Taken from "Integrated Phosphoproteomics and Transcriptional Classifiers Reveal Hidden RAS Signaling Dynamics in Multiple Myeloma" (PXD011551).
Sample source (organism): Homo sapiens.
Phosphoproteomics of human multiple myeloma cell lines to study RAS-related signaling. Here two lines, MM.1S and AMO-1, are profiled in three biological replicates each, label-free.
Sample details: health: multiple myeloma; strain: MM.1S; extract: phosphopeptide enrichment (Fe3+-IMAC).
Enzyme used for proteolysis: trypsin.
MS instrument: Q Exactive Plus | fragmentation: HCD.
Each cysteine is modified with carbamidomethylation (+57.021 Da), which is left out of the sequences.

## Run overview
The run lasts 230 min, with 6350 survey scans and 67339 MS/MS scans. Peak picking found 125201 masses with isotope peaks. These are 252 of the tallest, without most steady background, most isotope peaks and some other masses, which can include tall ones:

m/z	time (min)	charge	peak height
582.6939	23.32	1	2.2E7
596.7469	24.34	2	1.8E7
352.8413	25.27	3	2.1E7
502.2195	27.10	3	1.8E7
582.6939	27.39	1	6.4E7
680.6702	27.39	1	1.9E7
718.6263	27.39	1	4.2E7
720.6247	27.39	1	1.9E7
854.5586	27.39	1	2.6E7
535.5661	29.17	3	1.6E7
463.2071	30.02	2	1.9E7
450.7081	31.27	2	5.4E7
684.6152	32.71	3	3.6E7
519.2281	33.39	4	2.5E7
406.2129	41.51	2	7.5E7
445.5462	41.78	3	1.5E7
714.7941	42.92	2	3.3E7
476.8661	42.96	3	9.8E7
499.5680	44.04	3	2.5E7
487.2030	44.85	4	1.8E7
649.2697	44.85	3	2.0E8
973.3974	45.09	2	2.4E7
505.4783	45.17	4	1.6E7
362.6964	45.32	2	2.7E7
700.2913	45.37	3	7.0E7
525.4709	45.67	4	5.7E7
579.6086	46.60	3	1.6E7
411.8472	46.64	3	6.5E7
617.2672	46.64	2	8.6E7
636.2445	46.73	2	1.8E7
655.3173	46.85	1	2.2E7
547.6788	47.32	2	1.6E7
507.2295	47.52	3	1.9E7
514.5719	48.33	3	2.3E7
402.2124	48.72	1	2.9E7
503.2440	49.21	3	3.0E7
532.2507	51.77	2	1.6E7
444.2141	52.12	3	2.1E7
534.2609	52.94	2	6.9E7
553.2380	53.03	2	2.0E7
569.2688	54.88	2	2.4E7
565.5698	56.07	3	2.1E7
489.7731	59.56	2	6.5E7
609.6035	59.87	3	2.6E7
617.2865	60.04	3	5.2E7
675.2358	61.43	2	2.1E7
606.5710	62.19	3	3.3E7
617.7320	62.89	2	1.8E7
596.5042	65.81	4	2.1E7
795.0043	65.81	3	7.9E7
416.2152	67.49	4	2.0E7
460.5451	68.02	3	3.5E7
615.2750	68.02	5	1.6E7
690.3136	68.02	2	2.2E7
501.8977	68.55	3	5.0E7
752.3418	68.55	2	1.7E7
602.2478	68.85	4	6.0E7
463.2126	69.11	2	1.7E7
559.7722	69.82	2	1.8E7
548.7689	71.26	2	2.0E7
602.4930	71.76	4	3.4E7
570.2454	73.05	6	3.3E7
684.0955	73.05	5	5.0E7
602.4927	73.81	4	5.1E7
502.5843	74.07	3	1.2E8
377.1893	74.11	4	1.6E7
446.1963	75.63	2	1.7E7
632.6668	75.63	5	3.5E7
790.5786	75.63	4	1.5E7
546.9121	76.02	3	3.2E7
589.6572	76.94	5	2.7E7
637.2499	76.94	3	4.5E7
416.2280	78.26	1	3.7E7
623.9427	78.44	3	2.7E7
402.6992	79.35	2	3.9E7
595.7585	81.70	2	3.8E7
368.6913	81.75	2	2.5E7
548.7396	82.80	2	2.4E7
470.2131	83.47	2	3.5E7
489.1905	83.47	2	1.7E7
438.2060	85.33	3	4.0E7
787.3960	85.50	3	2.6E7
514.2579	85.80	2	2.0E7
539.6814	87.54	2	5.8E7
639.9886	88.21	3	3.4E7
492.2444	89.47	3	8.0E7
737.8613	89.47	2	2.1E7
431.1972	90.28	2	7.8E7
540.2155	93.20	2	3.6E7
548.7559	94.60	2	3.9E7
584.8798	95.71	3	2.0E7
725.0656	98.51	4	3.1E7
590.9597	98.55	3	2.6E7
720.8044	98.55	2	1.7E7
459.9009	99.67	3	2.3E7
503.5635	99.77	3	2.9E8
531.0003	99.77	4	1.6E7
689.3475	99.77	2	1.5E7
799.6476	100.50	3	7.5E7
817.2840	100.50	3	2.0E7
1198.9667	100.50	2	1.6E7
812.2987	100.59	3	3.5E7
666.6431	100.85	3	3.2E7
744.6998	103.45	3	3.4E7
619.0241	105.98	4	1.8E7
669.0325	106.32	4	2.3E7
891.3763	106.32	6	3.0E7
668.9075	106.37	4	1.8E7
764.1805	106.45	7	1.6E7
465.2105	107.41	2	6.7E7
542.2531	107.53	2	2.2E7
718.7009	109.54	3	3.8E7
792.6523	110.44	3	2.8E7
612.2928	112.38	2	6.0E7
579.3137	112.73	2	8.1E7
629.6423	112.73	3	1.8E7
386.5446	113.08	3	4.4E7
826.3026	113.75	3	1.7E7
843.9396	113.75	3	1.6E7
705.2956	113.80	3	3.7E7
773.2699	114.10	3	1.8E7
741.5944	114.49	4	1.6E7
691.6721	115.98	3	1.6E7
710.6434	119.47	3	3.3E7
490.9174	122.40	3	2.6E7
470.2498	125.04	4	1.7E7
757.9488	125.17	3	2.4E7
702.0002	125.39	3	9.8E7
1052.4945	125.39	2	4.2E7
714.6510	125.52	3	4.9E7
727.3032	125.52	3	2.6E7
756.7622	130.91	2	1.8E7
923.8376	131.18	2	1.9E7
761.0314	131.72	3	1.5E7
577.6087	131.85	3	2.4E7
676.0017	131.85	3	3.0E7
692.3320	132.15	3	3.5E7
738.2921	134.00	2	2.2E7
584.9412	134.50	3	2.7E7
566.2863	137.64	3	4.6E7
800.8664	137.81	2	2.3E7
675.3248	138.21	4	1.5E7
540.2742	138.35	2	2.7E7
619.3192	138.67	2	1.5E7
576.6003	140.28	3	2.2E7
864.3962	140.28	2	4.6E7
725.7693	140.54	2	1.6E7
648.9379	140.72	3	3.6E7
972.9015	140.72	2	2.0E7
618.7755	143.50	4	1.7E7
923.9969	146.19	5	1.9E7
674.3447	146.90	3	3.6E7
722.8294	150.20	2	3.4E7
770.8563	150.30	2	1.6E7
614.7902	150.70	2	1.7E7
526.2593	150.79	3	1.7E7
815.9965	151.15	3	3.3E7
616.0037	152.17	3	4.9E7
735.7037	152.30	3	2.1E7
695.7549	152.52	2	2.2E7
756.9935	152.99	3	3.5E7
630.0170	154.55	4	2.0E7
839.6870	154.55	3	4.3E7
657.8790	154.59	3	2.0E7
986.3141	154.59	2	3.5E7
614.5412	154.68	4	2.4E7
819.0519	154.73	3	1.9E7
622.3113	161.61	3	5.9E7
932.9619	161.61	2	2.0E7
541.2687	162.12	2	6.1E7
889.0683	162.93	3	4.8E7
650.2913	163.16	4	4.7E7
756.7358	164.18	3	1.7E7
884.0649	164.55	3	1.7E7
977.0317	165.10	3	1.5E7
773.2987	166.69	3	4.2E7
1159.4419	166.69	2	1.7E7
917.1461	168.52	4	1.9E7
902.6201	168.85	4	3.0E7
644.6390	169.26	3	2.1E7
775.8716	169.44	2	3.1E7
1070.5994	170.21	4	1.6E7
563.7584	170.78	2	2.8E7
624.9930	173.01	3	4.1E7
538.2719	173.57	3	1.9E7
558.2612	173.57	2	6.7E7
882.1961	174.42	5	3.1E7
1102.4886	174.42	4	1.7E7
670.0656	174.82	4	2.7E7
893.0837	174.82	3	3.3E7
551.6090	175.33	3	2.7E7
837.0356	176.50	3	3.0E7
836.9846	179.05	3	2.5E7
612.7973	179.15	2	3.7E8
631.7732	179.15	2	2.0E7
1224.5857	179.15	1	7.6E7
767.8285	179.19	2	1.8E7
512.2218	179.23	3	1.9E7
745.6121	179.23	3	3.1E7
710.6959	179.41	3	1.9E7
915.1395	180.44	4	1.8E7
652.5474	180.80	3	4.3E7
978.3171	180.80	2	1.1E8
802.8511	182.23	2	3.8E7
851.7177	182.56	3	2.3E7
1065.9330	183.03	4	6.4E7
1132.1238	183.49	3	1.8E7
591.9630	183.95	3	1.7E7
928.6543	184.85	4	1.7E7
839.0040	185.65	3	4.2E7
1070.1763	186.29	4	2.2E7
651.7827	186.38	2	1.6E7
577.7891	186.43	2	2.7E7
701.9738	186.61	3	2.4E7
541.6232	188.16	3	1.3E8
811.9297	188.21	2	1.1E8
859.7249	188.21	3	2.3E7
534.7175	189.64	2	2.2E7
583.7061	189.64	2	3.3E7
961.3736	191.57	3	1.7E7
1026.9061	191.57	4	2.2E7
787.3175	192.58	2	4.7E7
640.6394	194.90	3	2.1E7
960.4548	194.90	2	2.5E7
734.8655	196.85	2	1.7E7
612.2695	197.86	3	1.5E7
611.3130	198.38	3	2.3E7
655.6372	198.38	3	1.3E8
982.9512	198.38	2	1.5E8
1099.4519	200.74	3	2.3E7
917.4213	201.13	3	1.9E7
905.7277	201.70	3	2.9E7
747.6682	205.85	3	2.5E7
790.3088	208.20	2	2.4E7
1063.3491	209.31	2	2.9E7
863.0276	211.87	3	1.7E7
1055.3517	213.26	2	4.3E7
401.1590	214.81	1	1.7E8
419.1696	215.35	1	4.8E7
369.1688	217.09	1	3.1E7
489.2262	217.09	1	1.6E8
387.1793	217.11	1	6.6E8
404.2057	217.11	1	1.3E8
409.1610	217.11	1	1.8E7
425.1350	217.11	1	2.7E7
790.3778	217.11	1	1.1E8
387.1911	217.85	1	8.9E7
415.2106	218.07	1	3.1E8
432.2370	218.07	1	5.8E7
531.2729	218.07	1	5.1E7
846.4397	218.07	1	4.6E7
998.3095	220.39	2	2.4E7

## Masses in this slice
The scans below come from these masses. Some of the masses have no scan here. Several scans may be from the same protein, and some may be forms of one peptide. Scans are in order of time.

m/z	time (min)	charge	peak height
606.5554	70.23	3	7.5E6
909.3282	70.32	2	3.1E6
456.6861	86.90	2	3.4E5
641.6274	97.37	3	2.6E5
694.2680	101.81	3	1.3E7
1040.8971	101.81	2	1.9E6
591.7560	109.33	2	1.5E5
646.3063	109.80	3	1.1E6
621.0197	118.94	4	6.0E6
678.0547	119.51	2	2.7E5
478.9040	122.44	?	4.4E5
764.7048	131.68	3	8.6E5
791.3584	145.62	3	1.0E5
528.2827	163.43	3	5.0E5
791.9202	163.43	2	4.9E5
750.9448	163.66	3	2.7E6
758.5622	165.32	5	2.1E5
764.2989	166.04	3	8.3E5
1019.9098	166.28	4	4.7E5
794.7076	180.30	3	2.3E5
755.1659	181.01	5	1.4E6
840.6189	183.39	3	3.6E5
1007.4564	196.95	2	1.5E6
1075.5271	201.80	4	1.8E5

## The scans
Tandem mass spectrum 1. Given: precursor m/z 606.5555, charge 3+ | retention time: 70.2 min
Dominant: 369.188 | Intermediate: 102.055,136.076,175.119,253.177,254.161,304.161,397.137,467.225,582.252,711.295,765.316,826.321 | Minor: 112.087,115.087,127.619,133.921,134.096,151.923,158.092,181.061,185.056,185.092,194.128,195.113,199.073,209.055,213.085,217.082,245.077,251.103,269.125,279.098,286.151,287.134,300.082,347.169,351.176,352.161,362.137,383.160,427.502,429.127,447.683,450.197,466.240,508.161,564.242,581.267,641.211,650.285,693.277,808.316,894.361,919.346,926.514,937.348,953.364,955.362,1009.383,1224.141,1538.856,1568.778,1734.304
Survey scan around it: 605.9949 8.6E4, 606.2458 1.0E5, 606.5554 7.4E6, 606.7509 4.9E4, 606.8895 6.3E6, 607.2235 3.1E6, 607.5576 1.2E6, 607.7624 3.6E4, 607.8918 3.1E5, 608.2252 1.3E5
Assignments:
- 175.119: y1
- 304.161: y2
- 467.225: y3
- 582.252: y4
- 711.295: y5
- 826.321: y6
- 955.362: y7
- 254.161: b2
- 369.188: b3
- 466.240: b4
- 581.267: b5
- 158.092: y1-NH3
- 286.151: y2-H2O
- 287.134: y2-NH3
- 450.197: y3-NH3
- 693.277: y5-H2O
- 808.316: y6-H2O
- 937.348: y7-H2O
- 351.176: b3-H2O
- 352.161: b3-NH3
- 564.242: b5-NH3
- 650.285: b6-H3PO4
- 765.316: b7-H3PO4
- 383.160: b7-H3PO4^2
- 894.361: b8-H3PO4
- 447.683: b8-H3PO4^2
- 1009.383: b9-H3PO4
- 185.092: int(PD-CO)
- 213.085: int(PD)
- 217.082: int(DE-CO)
- 245.077: int(DE)
- 251.103: int(DY-CO)
- 279.098: int(DY)
- 102.055: immonium E
- 112.087: immonium R-NH3
- 136.076: immonium Y
Putative peptide: RPDPDS[Phospho]DEDEDYER
Probability correct: 99%
Protein: Splicing factor 45 (RBM17, Q96I25)

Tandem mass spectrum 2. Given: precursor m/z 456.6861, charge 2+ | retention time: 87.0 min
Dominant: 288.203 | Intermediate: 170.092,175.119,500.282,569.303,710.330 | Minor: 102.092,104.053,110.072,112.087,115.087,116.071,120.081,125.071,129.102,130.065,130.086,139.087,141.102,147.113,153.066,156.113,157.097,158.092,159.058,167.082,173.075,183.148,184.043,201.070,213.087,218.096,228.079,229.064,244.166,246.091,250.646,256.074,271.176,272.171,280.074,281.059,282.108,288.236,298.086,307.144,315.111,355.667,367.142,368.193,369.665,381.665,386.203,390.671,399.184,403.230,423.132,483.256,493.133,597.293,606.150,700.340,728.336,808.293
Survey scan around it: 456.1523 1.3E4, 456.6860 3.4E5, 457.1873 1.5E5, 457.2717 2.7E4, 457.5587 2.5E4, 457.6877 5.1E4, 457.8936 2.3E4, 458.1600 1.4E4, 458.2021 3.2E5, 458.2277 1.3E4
Assignments:
- 175.119: y1
- 288.203: y2
- 403.230: y3
- 500.282: y4
- 250.646: y4^2
- 246.091: b2
- 158.092: y1-NH3
- 271.176: y2-NH3
- 386.203: y3-NH3
- 483.256: y4-NH3
- 569.303: y5-H3PO4
- 700.340: y6-H3PO4
- 228.079: b2-H2O
- 229.064: b2-NH3
- 315.111: b3-H3PO4
- 218.096: a2
- 213.087: int(PD)
- 104.053: immonium M
- 112.087: immonium R-NH3
Putative peptide: NMS[Phospho]PDLR
Probability correct: 99%
Protein: Gamma-adducin (ADD3, Q9UEY8)

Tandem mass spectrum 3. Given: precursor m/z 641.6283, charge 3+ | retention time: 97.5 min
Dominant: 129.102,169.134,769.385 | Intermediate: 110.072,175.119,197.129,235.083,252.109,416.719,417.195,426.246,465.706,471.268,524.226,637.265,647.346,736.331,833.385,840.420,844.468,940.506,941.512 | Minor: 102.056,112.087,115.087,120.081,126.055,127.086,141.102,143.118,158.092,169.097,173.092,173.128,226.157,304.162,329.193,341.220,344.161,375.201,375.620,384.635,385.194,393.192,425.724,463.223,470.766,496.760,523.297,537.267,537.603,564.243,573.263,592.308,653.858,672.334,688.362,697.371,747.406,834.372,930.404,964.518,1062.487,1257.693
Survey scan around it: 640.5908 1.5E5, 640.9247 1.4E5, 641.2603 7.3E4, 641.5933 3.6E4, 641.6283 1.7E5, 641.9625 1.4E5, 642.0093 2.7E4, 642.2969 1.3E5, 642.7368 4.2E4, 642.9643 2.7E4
Assignments:
- 175.119: y1
- 393.192: y3
- 637.265: y5
- 736.331: y6
- 833.385: y7
- 417.195: y7^2
- 524.226: b4
- 158.092: y1-NH3
- 329.193: y3-CH4SO
- 573.263: y5-CH4SO
- 672.334: y6-CH4SO
- 769.385: y7-CH4SO
- 385.194: y7-CH4SO^2
- 840.420: y8-CH4SO
- 426.246: b4-H3PO4
- 523.297: b5-H3PO4
- 375.201: b7-H3PO4^2
- 930.404: b8-H2O
- 425.724: b8-H3PO4^2
- 465.706: b8-H2O^2
- 496.760: b10-H3PO4^2
- 173.128: a2
- 102.056: immonium E
- 112.087: immonium R-NH3
Putative peptide: VTRS[Phospho]PPETAAPVEDM[Oxidation]AR
Probability correct: 80%
Also possible: VT[Phospho]RSPPETAAPVEDM[Oxidation]AR, probability 15%
The peaks do not settle the modification site.
Protein: SH3 domain-binding protein 1 (SH3BP1, Q9Y3L3) (or a close relative)

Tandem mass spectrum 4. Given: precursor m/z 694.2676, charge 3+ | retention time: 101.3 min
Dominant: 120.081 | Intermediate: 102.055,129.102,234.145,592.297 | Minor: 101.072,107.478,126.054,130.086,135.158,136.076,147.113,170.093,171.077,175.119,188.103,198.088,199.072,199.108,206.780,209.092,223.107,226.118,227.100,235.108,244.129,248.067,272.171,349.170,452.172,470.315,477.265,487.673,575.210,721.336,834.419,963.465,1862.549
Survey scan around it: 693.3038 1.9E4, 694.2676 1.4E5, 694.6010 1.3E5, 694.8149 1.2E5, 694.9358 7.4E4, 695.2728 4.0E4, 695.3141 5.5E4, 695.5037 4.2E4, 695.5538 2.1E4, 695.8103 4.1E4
Assignments:
- 147.113: y1
- 234.145: y2
- 349.170: y3
- 477.265: y4
- 592.297: y5
- 721.336: y6
- 834.419: y7
- 963.465: y8
- 129.102: y1-H2O
- 130.086: y1-NH3
- 198.088: b2-H3PO4
- 575.210: b5-H3PO4
- 101.072: a1
- 244.129: int(DK)
- 102.055: immonium E
- 120.081: immonium F
Putative peptide: QS[Phospho]FDDNDSEELEDKDSK
Probability correct: 85%
Also possible: QSFDDNDS[Phospho]EELEDKDSK, probability 15%
The peaks do not settle the modification site.
Protein: Eukaryotic translation initiation factor 5B (EIF5B, O60841)

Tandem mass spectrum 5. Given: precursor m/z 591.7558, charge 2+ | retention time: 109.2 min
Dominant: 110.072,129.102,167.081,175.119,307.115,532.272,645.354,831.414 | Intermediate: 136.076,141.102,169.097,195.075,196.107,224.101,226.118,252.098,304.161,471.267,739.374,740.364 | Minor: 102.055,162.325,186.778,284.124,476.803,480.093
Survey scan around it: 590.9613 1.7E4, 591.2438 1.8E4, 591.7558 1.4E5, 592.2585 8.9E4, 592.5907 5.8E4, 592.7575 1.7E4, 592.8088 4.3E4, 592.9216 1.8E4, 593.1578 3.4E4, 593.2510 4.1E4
Assignments:
- 175.119: y1
- 304.161: y2
- 532.272: y4
- 645.354: y5
- 831.414: y7
- 284.124: int(PGE)
- 102.055: immonium E
Putative peptide: SS[Phospho]PGEIVEER
Probability correct: 75%
Also possible: S[Phospho]SPGEIVEER, probability 20%
The peaks do not settle the modification site.
Protein: NEDD4-binding protein 2 (N4BP2, Q86UW6)

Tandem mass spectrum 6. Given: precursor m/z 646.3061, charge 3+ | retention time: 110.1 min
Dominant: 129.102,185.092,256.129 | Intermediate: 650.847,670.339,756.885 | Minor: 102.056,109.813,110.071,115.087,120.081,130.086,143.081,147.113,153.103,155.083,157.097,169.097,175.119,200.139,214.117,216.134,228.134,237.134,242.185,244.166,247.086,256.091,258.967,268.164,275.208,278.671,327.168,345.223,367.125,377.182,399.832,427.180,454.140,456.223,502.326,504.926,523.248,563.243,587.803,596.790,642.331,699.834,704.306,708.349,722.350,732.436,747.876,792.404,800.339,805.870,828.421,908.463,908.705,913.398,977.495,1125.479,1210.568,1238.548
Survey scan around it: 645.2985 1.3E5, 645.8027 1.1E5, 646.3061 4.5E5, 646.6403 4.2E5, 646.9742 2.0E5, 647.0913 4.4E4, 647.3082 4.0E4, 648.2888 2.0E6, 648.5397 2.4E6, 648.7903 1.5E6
Assignments:
- 147.113: y1
- 275.208: y2
- 699.834: y11^2
- 805.870: y13^2
- 185.092: b2
- 256.129: b3
- 327.168: b4
- 129.102: y1-H2O
- 130.086: y1-NH3
- 650.847: y11-H3PO4^2
- 756.885: y13-H3PO4^2
- 792.404: y14-H3PO4^2
- 157.097: a2
- 228.134: a3
- 115.087: int(AA-CO)
- 143.081: int(AA)
- 169.097: int(AP)
- 214.117: int(AAA)
- 242.185: int(LK)
- 456.223: int(PDSR)
- 102.056: immonium E
Putative peptide: [Acetyl]-AAAAPDSRVS[Phospho]EEENLKK
Probability correct: 55%
Also possible: [Acetyl]-AAAAPDS[Phospho]RVSEEENLKK, probability 40%
The peaks do not settle the modification site.
Protein: RRP15-like protein (RRP15, Q9Y3B9)

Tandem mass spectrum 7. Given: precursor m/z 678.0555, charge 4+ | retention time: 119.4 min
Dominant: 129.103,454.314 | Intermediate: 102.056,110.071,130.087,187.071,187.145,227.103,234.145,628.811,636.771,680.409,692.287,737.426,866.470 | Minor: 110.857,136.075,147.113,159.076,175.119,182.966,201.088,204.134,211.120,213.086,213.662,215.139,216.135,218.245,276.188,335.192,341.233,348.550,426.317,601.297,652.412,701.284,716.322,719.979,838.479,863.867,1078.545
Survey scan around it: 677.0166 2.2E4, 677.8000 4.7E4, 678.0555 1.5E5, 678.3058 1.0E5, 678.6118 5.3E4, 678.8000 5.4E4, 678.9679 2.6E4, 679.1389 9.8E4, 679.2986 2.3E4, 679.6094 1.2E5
Assignments:
- 147.113: y1
- 234.145: y2
- 335.192: y3
- 601.297: y5
- 716.322: y6
- 341.233: b3
- 454.314: b4
- 276.188: b5^2
- 680.409: b6
- 737.426: b7
- 866.470: b8
- 129.103: y1-H2O
- 130.087: y1-NH3
- 216.135: y2-H2O
- 636.771: y11-H3PO4^2
- 701.284: y12-H3PO4^2
- 211.120: b2-NH3
- 1078.545: b10-H2O
- 426.317: a4
- 652.412: a6
- 838.479: a8
- 159.076: int(EG-CO)
- 187.071: int(EG)
- 187.145: int(TL-CO)
- 215.139: int(TL)
- 227.103: int(PE)
- 102.056: immonium E
- 110.071: immonium H
Putative peptide: ARLLPEGEETLES[Phospho]DDEKDEHTSK selected as M+1
Probability correct: 98%
Protein: UPF0690 protein C1orf52 (C1orf52, Q8N6N3)

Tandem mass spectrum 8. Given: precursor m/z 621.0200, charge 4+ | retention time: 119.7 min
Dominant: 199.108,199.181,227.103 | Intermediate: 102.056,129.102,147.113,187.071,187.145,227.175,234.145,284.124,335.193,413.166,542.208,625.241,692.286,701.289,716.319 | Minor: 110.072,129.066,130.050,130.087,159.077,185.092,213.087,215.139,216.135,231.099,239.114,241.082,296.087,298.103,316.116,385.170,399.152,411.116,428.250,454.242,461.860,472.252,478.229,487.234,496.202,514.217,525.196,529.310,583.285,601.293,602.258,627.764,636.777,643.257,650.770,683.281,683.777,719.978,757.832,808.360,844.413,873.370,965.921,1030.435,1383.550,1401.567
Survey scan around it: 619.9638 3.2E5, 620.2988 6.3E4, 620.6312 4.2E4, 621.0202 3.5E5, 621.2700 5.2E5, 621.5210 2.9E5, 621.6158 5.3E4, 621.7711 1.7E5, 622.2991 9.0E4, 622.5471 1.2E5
Assignments:
- 147.113: y1
- 234.145: y2
- 335.193: y3
- 472.252: y4
- 601.293: y5
- 716.319: y6
- 844.413: y7
- 487.234: y8^2
- 602.258: y10^2
- 227.175: b2
- 129.102: y1-H2O
- 130.087: y1-NH3
- 216.135: y2-H2O
- 454.242: y4-H2O
- 583.285: y5-H2O
- 478.229: y8-H2O^2
- 636.777: y11-H3PO4^2
- 1401.567: y12-H3PO4
- 701.289: y12-H3PO4^2
- 757.832: y13-H3PO4^2
- 808.360: y14-H3PO4^2
- 965.921: y17-H3PO4^2
- 1030.435: y18-H3PO4^2
- 199.181: a2
- 159.077: int(EG-CO)
- 187.071: int(EG)
- 187.145: int(TL-CO)
- 199.108: int(PE-CO)
- 213.087: int(ET-H2O)
- 215.139: int(TL)
- 227.103: int(PE)
- 231.099: int(ET)
- 239.114: int(HT)
- 284.124: int(PEG)
- 298.103: int(EGE-H2O)
- 316.116: int(EGE)
- 413.166: int(PEGE)
- 542.208: int(PEGEE)
- 643.257: int(PEGEET)
- 102.056: immonium E
- 110.072: immonium H
Putative peptide: LLPEGEETLES[Phospho]DDEKDEHTSK
Probability correct: 99%
Protein: UPF0690 protein C1orf52 (C1orf52, Q8N6N3)

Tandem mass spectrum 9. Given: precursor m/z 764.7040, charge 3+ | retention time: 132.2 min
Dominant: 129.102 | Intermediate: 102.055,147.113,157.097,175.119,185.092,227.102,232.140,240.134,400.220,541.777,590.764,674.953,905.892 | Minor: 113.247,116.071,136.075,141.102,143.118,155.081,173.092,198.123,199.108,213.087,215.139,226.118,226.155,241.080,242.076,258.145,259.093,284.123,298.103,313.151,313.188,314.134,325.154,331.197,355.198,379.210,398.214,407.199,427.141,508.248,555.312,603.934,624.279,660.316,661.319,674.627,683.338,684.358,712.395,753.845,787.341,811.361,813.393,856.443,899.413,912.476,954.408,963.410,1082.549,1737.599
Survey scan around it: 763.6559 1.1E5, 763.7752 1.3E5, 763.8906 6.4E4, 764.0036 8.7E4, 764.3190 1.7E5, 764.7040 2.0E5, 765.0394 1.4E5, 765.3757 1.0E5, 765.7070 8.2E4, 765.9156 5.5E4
Assignments:
- 147.113: y1
- 331.197: y3
- 590.764: y11^2
- 185.092: b2
- 314.134: b3
- 555.312: b5
- 684.358: b6
- 813.393: b7
- 407.199: b7^2
- 129.102: y1-H2O
- 313.188: y3-H2O
- 400.220: y4-H3PO4
- 712.395: y7-H3PO4
- 856.443: y9-H3PO4
- 1082.549: y11-H3PO4
- 541.777: y11-H3PO4^2
- 157.097: a2
- 284.123: int(PEG)
- 355.198: int(PEK)
- 102.055: immonium E
Putative peptide: SPEKIEEVLSPEGSPSKS[Phospho]PSK
Probability correct: 90%
Protein: Gamma-adducin (ADD3, Q9UEY8)

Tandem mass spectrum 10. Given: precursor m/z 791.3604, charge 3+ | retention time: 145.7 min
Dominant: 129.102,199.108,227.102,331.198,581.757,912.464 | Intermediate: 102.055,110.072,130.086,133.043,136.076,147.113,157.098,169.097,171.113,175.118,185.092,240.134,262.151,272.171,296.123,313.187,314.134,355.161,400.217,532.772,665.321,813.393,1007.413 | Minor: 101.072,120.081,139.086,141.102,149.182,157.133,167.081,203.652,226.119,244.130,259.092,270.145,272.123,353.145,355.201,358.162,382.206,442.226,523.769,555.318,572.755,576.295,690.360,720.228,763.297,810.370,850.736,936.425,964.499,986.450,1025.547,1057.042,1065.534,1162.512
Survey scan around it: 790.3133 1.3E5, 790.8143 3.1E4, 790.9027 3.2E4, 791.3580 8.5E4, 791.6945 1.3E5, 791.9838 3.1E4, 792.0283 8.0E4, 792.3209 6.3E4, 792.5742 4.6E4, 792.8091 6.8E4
Against scan 9, this peptide measures about 79.97 Da heavier. Recurring here: that scan's b2, b3, b5, b7, y1 and y3.
Assignments:
- 147.113: y1
- 331.198: y3
- 810.370: y7
- 185.092: b2
- 314.134: b3
- 442.226: b4
- 555.318: b5
- 813.393: b7
- 912.464: b8
- 1025.547: b9
- 129.102: y1-H2O
- 130.086: y1-NH3
- 313.187: y3-H2O
- 400.217: y4-H3PO4
- 936.425: y9-H3PO4
- 1162.512: y11-H3PO4
- 581.757: y11-H3PO4^2
- 167.081: b2-H2O
- 296.123: b3-H2O
- 157.098: a2
- 358.162: int(EEV)
- 102.055: immonium E
Putative peptide: SPEKIEEVLSPEGS[Phospho]PSKS[Phospho]PSK
Probability correct: 85%
Also possible: SPEKIEEVLSPEGSPS[Phospho]KS[Phospho]PSK, probability 5%
The peaks do not settle the modification site.
Protein: Gamma-adducin (ADD3, Q9UEY8)

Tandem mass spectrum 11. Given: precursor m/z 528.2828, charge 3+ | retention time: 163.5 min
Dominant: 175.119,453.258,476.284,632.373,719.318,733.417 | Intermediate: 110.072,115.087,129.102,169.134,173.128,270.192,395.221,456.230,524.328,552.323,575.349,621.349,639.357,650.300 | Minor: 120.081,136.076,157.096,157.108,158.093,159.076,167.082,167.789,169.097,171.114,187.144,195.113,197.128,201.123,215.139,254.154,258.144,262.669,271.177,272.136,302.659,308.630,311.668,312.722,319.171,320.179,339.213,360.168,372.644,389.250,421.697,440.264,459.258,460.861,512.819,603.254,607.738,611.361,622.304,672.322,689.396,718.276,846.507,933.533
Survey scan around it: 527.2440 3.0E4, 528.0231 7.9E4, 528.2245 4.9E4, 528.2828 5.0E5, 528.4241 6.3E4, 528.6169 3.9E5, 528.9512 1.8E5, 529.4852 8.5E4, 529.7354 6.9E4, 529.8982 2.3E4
Assignments:
- 175.119: y1
- 389.250: y3
- 476.284: y4
- 575.349: y5
- 632.373: y6
- 733.417: y7
- 846.507: y8
- 933.533: y9
- 270.192: b2
- 650.300: b5
- 157.108: y1-H2O
- 158.093: y1-NH3
- 271.177: y2-NH3
- 459.258: y4-NH3
- 339.213: b3-H3PO4
- 453.258: b4-H3PO4
- 552.323: b5-H3PO4
- 639.357: b6-H3PO4
- 719.318: b6-H2O
- 320.179: b6-H3PO4^2
- 360.168: b6-H2O^2
- 622.304: a5
- 129.102: int(GV-CO)
- 157.096: int(GV)
- 159.076: int(TG)
- 173.128: int(SL-CO)
- 187.144: int(LT-CO)
- 197.128: int(LT-H2O)
- 201.123: int(SL)
- 215.139: int(LT)
- 258.144: int(TGV)
Putative peptide: RLS[Phospho]NVSLTGVSTIR
Probability correct: 99%
Protein: Serine/threonine-protein kinase D1 (PRKD1, Q15139)

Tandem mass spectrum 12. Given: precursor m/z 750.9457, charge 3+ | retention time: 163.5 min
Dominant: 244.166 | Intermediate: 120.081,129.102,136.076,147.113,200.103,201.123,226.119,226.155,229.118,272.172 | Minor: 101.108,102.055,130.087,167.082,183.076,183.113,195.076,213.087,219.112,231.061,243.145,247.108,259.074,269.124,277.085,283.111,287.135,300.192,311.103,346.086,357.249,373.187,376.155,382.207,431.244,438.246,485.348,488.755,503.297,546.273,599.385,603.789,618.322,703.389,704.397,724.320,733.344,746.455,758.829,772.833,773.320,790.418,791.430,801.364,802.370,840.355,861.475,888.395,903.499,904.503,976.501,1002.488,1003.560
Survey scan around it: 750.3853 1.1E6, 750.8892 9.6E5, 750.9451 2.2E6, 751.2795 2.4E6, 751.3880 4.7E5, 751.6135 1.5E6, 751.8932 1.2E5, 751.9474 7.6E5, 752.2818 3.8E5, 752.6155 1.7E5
Assignments:
- 147.113: y1
- 244.166: y2
- 357.249: y3
- 485.348: y4
- 599.385: y5
- 300.192: y5^2
- 746.455: y6
- 861.475: y7
- 431.244: y7^2
- 976.501: y8
- 488.755: y8^2
- 546.273: y9^2
- 603.789: y10^2
- 773.320: y13^2
- 229.118: b2
- 376.155: b3
- 129.102: y1-H2O
- 130.087: y1-NH3
- 226.155: y2-H2O
- 724.320: y13-H3PO4^2
- 201.123: a2
- 231.061: int(DD)
- 243.145: int(NK)
- 259.074: int(EM[Oxidation]-H2O)
- 277.085: int(EM[Oxidation])
- 283.111: int(M[Oxidation]Y-CO)
- 311.103: int(M[Oxidation]Y)
- 346.086: int(DDD)
- 503.297: int(FNKL)
- 101.108: immonium K
- 102.055: immonium E
- 120.081: immonium F
- 136.076: immonium Y
Putative peptide: VEM[Oxidation]YS[Phospho]GS[Phospho]DDDDDFNKLPK
Probability correct: 65%
Also possible: VEM[Oxidation]Y[Phospho]SGS[Phospho]DDDDDFNKLPK, probability 30%
The peaks do not settle the modification site.
Protein: Eukaryotic translation initiation factor 5B (EIF5B, O60841)

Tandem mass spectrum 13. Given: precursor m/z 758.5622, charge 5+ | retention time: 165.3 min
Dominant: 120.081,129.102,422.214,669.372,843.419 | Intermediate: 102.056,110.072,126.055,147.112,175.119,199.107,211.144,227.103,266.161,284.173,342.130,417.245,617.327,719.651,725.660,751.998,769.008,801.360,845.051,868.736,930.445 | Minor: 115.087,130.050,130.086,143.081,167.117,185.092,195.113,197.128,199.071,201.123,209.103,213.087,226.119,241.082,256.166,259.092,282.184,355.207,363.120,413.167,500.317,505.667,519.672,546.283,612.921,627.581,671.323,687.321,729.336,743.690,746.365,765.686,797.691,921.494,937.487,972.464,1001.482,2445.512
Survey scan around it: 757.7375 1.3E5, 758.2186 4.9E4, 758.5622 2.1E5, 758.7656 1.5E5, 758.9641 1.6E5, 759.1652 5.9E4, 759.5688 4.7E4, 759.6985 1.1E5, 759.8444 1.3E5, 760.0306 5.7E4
Assignments:
- 147.112: y1
- 284.173: y2
- 355.207: y3
- 669.372: y7
- 930.445: y9
- 1001.482: y10
- 143.081: b2
- 256.166: b3
- 129.102: y1-H2O
- 130.086: y1-NH3
- 266.161: y2-H2O
- 937.487: y10-CH4SO
- 843.419: y17-H2O^2
- 115.087: a2
- 102.056: immonium E
- 110.072: immonium H
- 120.081: immonium F
Putative peptide: AAIPPPVYEEQDRPRS[Phospho]PTGPSNSFLANM[Oxidation]GGTVAHK selected as M+1
Probability correct: 25%
Also possible: AAIPPPVYEEQDRPRSPTGPS[Phospho]NSFLANM[Oxidation]GGTVAHK selected as M+1, probability 15%; AAIPPPVYEEQDRPRSPTGPSNS[Phospho]FLANM[Oxidation]GGTVAHK selected as M+1, probability 10%; none of these, probability 50%
The peaks do not settle the modification site.
Protein: Splicing factor 45 (RBM17, Q96I25), if the peptide is right

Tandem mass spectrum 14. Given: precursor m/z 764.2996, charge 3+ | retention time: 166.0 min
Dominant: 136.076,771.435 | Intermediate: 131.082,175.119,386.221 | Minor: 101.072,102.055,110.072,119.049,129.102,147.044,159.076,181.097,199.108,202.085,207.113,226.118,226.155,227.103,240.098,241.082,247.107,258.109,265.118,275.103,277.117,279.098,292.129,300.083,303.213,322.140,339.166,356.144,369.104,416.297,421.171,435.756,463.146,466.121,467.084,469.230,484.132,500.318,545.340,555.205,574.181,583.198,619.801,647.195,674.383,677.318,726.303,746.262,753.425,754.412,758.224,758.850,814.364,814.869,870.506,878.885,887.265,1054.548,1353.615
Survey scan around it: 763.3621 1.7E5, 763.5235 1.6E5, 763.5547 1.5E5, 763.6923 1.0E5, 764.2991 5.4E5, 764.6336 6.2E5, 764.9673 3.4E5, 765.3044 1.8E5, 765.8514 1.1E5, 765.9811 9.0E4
Assignments:
- 175.119: y1
- 303.213: y2
- 416.297: y3
- 545.340: y4
- 674.383: y5
- 771.435: y6
- 386.221: y6^2
- 870.506: y7
- 435.756: y7^2
- 159.076: b2
- 322.140: b3
- 753.425: y6-H2O
- 754.412: y6-NH3
- 1054.548: y9-H3PO4
- 726.303: y12-H3PO4^2
- 131.082: a2
- 199.108: int(PE-CO)
- 227.103: int(PE)
- 240.098: int(QE-H2O)
- 258.109: int(QE)
- 279.098: int(YD)
- 292.129: int(YQ)
- 356.144: int(PEE)
- 421.171: int(YQE)
- 469.230: int(PEEL)
- 101.072: immonium Q
- 102.055: immonium E
- 136.076: immonium Y
Putative peptide: SAYQEYDS[Phospho]DS[Phospho]DVPEELKR
Probability correct: 90%
Protein: Syndetin (VPS50, Q96JG6)

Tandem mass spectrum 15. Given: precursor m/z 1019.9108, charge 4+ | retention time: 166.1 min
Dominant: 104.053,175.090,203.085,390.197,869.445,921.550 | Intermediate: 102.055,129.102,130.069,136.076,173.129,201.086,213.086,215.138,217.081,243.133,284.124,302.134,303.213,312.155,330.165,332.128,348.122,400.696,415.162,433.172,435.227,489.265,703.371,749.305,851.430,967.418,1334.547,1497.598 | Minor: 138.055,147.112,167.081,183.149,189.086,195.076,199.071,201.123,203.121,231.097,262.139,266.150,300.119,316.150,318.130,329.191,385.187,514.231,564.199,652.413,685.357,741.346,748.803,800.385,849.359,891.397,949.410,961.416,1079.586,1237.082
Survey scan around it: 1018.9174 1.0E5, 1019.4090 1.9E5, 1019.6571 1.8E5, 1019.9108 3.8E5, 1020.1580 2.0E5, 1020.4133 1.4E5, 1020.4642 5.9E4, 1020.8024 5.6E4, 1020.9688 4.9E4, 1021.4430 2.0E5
Assignments:
- 147.112: y1
- 390.197: y3
- 217.081: b2
- 318.130: b3
- 129.102: y1-H2O
- 130.069: y2-NH3^2
- 199.071: b2-H2O
- 300.119: b3-H2O
- 189.086: a2
- 102.055: immonium E
- 104.053: immonium M
Putative peptide: TDTDSSMERVSPSTCCSEN[Deamidated]NQEDCDLANSGPLQNEK
Probability correct: 15%
Also possible: TDTDSSMERVSPSTCCSENN[Deamidated]QEDCDLANSGPLQNEK, probability 15%; TDTDSSMERVSPSTCCSENNQEDCDLAN[Deamidated]SGPLQNEK, probability 10%; TDTDSSMERVSPSTCCSENNQEDCDLANSGPLQ[Deamidated]NEK, probability 5%; none of these, probability 55%
Protein: NEDD4-binding protein 2 (N4BP2, Q86UW6), if the peptide is right

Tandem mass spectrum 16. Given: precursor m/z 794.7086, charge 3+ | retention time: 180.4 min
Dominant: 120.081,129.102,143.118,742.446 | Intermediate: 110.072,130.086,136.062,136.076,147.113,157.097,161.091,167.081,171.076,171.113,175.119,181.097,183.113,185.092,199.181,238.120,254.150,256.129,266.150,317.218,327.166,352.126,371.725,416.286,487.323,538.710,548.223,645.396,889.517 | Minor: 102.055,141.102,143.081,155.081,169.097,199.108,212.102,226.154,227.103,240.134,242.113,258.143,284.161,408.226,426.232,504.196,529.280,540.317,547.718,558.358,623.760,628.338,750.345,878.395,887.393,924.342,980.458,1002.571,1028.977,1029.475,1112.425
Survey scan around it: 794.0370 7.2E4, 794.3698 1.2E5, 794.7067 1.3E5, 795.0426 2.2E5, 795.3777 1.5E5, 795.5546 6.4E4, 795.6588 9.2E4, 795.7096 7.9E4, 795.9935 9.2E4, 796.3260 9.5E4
Assignments:
- 147.113: y1
- 317.218: y3
- 416.286: y4
- 487.323: y5
- 558.358: y6
- 645.396: y7
- 742.446: y8
- 371.725: y8^2
- 889.517: y9
- 171.113: b2
- 352.126: b3
- 129.102: y1-H2O
- 130.086: y1-NH3
- 254.150: b3-H3PO4
- 143.118: a2
- 143.081: int(AA)
- 157.097: int(VG)
- 167.081: int(PS-H2O)
- 185.092: int(PS)
- 199.108: int(PE-CO)
- 227.103: int(PE)
- 238.120: int(PSA-H2O)
- 256.129: int(PSA)
- 327.166: int(PSAA)
- 426.232: int(PSAAV)
- 102.055: immonium E
- 110.072: immonium H
- 120.081: immonium F
Putative peptide: AVT[Phospho]PENHESM[Oxidation]TSIFPSAAVGLK
Probability correct: 25%
Also possible: AVTPENHES[Phospho]M[Oxidation]TSIFPSAAVGLK, probability 20%; AVTPENHESM[Oxidation]T[Phospho]SIFPSAAVGLK, probability 20%; AVTPENHESM[Oxidation]TS[Phospho]IFPSAAVGLK, probability 20%
The peaks do not settle the modification site.
Protein: NEDD4-binding protein 2 (N4BP2, Q86UW6)

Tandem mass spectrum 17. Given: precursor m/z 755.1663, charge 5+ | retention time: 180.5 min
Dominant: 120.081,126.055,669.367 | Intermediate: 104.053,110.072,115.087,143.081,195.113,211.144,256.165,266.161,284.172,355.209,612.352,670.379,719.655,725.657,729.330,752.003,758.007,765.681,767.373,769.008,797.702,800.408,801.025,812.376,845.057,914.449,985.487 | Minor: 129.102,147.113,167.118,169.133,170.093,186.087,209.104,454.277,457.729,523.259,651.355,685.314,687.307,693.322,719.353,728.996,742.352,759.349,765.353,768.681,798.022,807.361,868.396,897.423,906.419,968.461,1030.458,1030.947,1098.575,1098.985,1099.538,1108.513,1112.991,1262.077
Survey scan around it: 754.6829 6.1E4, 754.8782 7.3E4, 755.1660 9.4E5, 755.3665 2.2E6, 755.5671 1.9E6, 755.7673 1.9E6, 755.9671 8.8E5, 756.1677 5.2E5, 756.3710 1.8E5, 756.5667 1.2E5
Assignments:
- 147.113: y1
- 284.172: y2
- 355.209: y3
- 454.277: y4
- 612.352: y6
- 669.367: y7
- 800.408: y8
- 914.449: y9
- 457.729: y9^2
- 985.487: y10
- 1098.575: y11
- 767.373: y15^2
- 143.081: b2
- 256.165: b3
- 129.102: y1-H2O
- 266.161: y2-H2O
- 651.355: y7-H2O
- 897.423: y9-NH3
- 968.461: y10-NH3
- 115.087: a2
- 167.118: int(PP-CO)
- 186.087: int(AN)
- 195.113: int(PP)
- 209.104: int(AH)
- 211.144: int(IP)
- 104.053: immonium M
- 110.072: immonium H
- 120.081: immonium F
Putative peptide: AAIPPPVYEEQDRPRS[Phospho]PTGPSNSFLANMGGTVAHK
Probability correct: 45%
Also possible: AAIPPPVYEEQDRPRSPTGPS[Phospho]NSFLANMGGTVAHK, probability 20%; AAIPPPVYEEQDRPRSPTGPSNS[Phospho]FLANMGGTVAHK, probability 15%; AAIPPPVYEEQDRPRSPT[Phospho]GPSNSFLANMGGTVAHK, probability 5%
The peaks do not settle the modification site.
Protein: Splicing factor 45 (RBM17, Q96I25)

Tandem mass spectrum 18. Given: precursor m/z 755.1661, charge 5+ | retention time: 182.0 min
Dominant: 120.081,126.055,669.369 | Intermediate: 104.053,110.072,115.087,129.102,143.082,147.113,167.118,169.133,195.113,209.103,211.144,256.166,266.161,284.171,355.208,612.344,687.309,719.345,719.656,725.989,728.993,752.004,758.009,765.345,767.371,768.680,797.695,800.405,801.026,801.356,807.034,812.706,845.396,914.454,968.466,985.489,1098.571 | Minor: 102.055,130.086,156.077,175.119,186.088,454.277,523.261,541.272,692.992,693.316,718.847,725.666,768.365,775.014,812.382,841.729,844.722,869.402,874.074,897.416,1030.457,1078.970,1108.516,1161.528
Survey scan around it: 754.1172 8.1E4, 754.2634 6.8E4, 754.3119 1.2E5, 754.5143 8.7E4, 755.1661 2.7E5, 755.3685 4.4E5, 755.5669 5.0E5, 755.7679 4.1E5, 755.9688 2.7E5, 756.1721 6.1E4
Assignments:
- 147.113: y1
- 284.171: y2
- 355.208: y3
- 454.277: y4
- 612.344: y6
- 669.369: y7
- 800.405: y8
- 914.454: y9
- 985.489: y10
- 1098.571: y11
- 767.371: y15^2
- 143.082: b2
- 256.166: b3
- 129.102: y1-H2O
- 130.086: y1-NH3
- 266.161: y2-H2O
- 897.416: y9-NH3
- 968.466: y10-NH3
- 541.272: y11-NH3^2
- 115.087: a2
- 167.118: int(PP-CO)
- 186.088: int(AN)
- 195.113: int(PP)
- 209.103: int(AH)
- 211.144: int(IP)
- 102.055: immonium E
- 104.053: immonium M
- 110.072: immonium H
- 120.081: immonium F
Putative peptide: AAIPPPVYEEQDRPRS[Phospho]PTGPSNSFLANMGGTVAHK
Probability correct: 60%
Also possible: AAIPPPVYEEQDRPRSPT[Phospho]GPSNSFLANMGGTVAHK, probability 10%; AAIPPPVYEEQDRPRSPTGPS[Phospho]NSFLANMGGTVAHK, probability 10%; AAIPPPVYEEQDRPRSPTGPSNS[Phospho]FLANMGGTVAHK, probability 5%
The peaks do not settle the modification site.
Protein: Splicing factor 45 (RBM17, Q96I25)

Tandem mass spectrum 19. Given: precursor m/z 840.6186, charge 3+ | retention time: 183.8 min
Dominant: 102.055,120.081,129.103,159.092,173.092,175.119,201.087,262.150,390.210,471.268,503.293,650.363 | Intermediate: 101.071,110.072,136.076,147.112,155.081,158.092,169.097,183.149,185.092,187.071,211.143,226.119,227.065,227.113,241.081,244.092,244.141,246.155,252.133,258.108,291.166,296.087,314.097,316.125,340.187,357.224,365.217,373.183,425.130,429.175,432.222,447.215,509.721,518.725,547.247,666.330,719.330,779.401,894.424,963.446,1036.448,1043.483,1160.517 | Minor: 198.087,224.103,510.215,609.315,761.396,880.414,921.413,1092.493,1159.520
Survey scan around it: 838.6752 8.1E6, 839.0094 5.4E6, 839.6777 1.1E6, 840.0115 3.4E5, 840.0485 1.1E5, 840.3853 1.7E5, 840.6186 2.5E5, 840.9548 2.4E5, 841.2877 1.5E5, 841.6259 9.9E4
Assignments:
- 175.119: y1
- 262.150: y2
- 390.210: y3
- 503.293: y4
- 650.363: y5
- 779.401: y6
- 894.424: y7
- 244.141: b2
- 357.224: b3
- 471.268: b4
- 158.092: y1-NH3
- 373.183: y3-NH3
- 761.396: y6-H2O
- 963.446: y8-H3PO4
- 1092.493: y9-H3PO4
- 227.113: b2-NH3
- 101.071: immonium Q
- 102.055: immonium E
- 120.081: immonium F
Putative peptide: SRINS[Phospho]S[Phospho]GES[Phospho]GDES[Phospho]DEFLQSR
Probability correct: 95%
Protein: Eukaryotic translation initiation factor 5B (EIF5B, O60841)

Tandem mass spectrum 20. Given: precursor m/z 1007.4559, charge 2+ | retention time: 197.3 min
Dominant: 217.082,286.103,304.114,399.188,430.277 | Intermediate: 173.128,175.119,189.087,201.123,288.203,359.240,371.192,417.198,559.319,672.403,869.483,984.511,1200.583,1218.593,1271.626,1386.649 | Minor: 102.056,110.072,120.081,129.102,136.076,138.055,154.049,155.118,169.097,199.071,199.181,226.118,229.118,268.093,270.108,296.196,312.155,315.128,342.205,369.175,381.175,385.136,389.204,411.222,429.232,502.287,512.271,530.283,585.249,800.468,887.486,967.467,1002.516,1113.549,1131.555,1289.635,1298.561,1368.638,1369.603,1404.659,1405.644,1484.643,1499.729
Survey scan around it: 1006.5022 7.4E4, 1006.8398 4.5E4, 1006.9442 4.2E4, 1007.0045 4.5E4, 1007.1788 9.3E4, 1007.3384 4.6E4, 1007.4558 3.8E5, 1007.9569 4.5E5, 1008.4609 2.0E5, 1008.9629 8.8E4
Assignments:
- 175.119: y1
- 288.203: y2
- 359.240: y3
- 430.277: y4
- 559.319: y5
- 672.403: y6
- 800.468: y7
- 967.467: y8
- 1298.561: y11
- 1369.603: y12
- 217.082: b2
- 304.114: b3
- 417.198: b4
- 530.283: b5
- 869.483: y8-H3PO4
- 984.511: y9-H3PO4
- 1113.549: y10-H3PO4
- 1200.583: y11-H3PO4
- 1271.626: y12-H3PO4
- 1386.649: y13-H3PO4
- 1499.729: y14-H3PO4
- 199.071: b2-H2O
- 286.103: b3-H2O
- 399.188: b4-H2O
- 512.271: b5-H2O
- 189.087: a2
- 389.204: a4
- 502.287: a5
- 173.128: int(SL-CO)
- 201.123: int(SL)
- 229.118: int(ID)
- 342.205: int(LID)
- 371.192: int(QLE)
- 429.232: int(SLID)
- 102.056: immonium E
Putative peptide: SESLIDASEDS[Phospho]QLEAAIR
Probability correct: 80%
Also possible: SESLIDAS[Phospho]EDSQLEAAIR, probability 15%
The peaks do not settle the modification site.
Protein: UBX domain-containing protein 7 (UBXN7, O94888)

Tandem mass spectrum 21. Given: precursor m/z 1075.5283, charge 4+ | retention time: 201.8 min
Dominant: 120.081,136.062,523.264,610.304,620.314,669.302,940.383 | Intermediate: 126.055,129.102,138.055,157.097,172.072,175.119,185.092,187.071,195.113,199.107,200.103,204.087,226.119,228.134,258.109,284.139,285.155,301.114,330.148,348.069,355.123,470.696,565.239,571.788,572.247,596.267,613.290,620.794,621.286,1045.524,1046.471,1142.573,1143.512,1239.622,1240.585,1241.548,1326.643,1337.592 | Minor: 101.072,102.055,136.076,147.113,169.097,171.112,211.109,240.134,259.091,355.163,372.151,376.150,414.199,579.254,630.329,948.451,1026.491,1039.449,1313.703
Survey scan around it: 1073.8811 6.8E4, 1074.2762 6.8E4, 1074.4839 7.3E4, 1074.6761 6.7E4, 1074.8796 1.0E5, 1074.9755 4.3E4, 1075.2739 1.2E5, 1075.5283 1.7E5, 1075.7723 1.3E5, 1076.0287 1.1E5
Assignments:
- 175.119: y1
- 610.304: y5
- 1143.512: y10
- 572.247: y10^2
- 1337.592: y12
- 669.302: y12^2
- 228.134: b2
- 285.155: b3
- 414.199: b4
- 613.290: b6
- 948.451: y9-H3PO4
- 1045.524: y10-H3PO4
- 523.264: y10-H3PO4^2
- 1142.573: y11-H3PO4
- 571.788: y11-H3PO4^2
- 1239.622: y12-H3PO4
- 620.314: y12-H3PO4^2
- 1326.643: y13-H3PO4
- 211.109: b2-NH3
- 596.267: b6-NH3
- 157.097: int(SP-CO)
- 171.112: int(GL)
- 172.072: int(NG)
- 185.092: int(SP)
- 187.071: int(GE)
- 195.113: int(PP)
- 199.107: int(TP)
- 200.103: int(AQ)
- 226.119: int(QP)
- 258.109: int(GEA)
- 284.139: int(PW)
- 301.114: int(NGE)
- 330.148: int(PMT)
- 372.151: int(NGEA)
- 101.072: immonium Q
- 102.055: immonium E
- 120.081: immonium F
Putative peptide: INGEAQPWLSTSTEGLKIPMTPTSSFVSPPPPTAS[Phospho]PHSNR selected as M+2
Probability correct: 75%
Also possible: INGEAQPWLSTSTEGLKIPMTPTSSFVSPPPPT[Phospho]ASPHSNR selected as M+2, probability 15%
The peaks do not settle the modification site.
Protein: Interferon regulatory factor 2-binding protein 2 (IRF2BP2, Q7Z5L9)

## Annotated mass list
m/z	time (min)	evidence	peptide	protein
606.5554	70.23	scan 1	RPDPDS[Phospho]DEDEDYER	RBM17
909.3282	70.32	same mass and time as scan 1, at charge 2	RPDPDS[Phospho]DEDEDYER	RBM17
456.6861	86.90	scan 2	NMS[Phospho]PDLR	ADD3
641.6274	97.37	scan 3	VTRS[Phospho]PPETAAPVEDM[Oxidation]AR (site uncertain)	SH3BP1 (or a close relative)
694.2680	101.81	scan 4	QS[Phospho]FDDNDSEELEDKDSK (site uncertain)	EIF5B
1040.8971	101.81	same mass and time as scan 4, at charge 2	QS[Phospho]FDDNDSEELEDKDSK (site uncertain)	EIF5B
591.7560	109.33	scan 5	SS[Phospho]PGEIVEER (site uncertain)	N4BP2
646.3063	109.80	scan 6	[Acetyl]-AAAAPDSRVS[Phospho]EEENLKK (site uncertain)	RRP15
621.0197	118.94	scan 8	LLPEGEETLES[Phospho]DDEKDEHTSK	C1orf52
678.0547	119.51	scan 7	ARLLPEGEETLES[Phospho]DDEKDEHTSK selected as M+1	C1orf52
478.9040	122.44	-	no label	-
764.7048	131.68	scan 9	SPEKIEEVLSPEGSPSKS[Phospho]PSK	ADD3
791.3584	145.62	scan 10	SPEKIEEVLSPEGS[Phospho]PSKS[Phospho]PSK (site uncertain)	ADD3
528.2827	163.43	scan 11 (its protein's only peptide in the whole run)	RLS[Phospho]NVSLTGVSTIR	PRKD1 (rests on one peptide)
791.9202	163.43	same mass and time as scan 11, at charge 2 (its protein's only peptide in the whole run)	RLS[Phospho]NVSLTGVSTIR	PRKD1 (rests on one peptide)
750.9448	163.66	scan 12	VEM[Oxidation]YS[Phospho]GS[Phospho]DDDDDFNKLPK (site uncertain)	EIF5B
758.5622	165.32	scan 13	AAIPPPVYEEQDRPRS[Phospho]PTGPSNSFLANM[Oxidation]GGTVAHK selected as M+1 (only a guess)	RBM17, if the peptide is right
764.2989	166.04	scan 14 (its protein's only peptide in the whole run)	SAYQEYDS[Phospho]DS[Phospho]DVPEELKR	VPS50 (rests on one peptide)
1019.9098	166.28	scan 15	TDTDSSMERVSPSTCCSEN[Deamidated]NQEDCDLANSGPLQNEK (only a guess)	N4BP2, if the peptide is right
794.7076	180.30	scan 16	AVT[Phospho]PENHESM[Oxidation]TSIFPSAAVGLK (site uncertain)	N4BP2
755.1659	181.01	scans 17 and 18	AAIPPPVYEEQDRPRS[Phospho]PTGPSNSFLANMGGTVAHK (site uncertain)	RBM17
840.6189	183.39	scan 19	SRINS[Phospho]S[Phospho]GES[Phospho]GDES[Phospho]DEFLQSR	EIF5B
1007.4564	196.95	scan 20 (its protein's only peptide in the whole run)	SESLIDASEDS[Phospho]QLEAAIR (site uncertain)	UBXN7 (rests on one peptide)
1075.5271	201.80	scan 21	INGEAQPWLSTSTEGLKIPMTPTSSFVSPPPPTAS[Phospho]PHSNR selected as M+2 (site uncertain)	IRF2BP2

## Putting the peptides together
- Scans 1, 17 and 18: 2 peptides of Splicing factor 45 (RBM17, Q96I25). These scans cover residues 150-163 and 207-241 of its 401 residues. Scan 13 may belong here too.
- Scans 2, 9 and 10: 2 peptides of Gamma-adducin (ADD3, Q9UEY8). These scans cover residues 40-46 and 664-684 of its 706 residues.
- Scans 4, 12 and 19: 3 peptides of Eukaryotic translation initiation factor 5B (EIF5B, O60841). These scans cover residues 106-122, 131-148 and 178-197 of its 1220 residues.
- Scans 5 and 16: 2 peptides of NEDD4-binding protein 2 (N4BP2, Q86UW6). These scans cover residues 750-759 and 1208-1229 of its 1770 residues. Scan 15 may belong here too.
- Scans 7 and 8: 2 peptides of UPF0690 protein C1orf52 (C1orf52, Q8N6N3). These scans cover residues 146-168 of its 182 residues.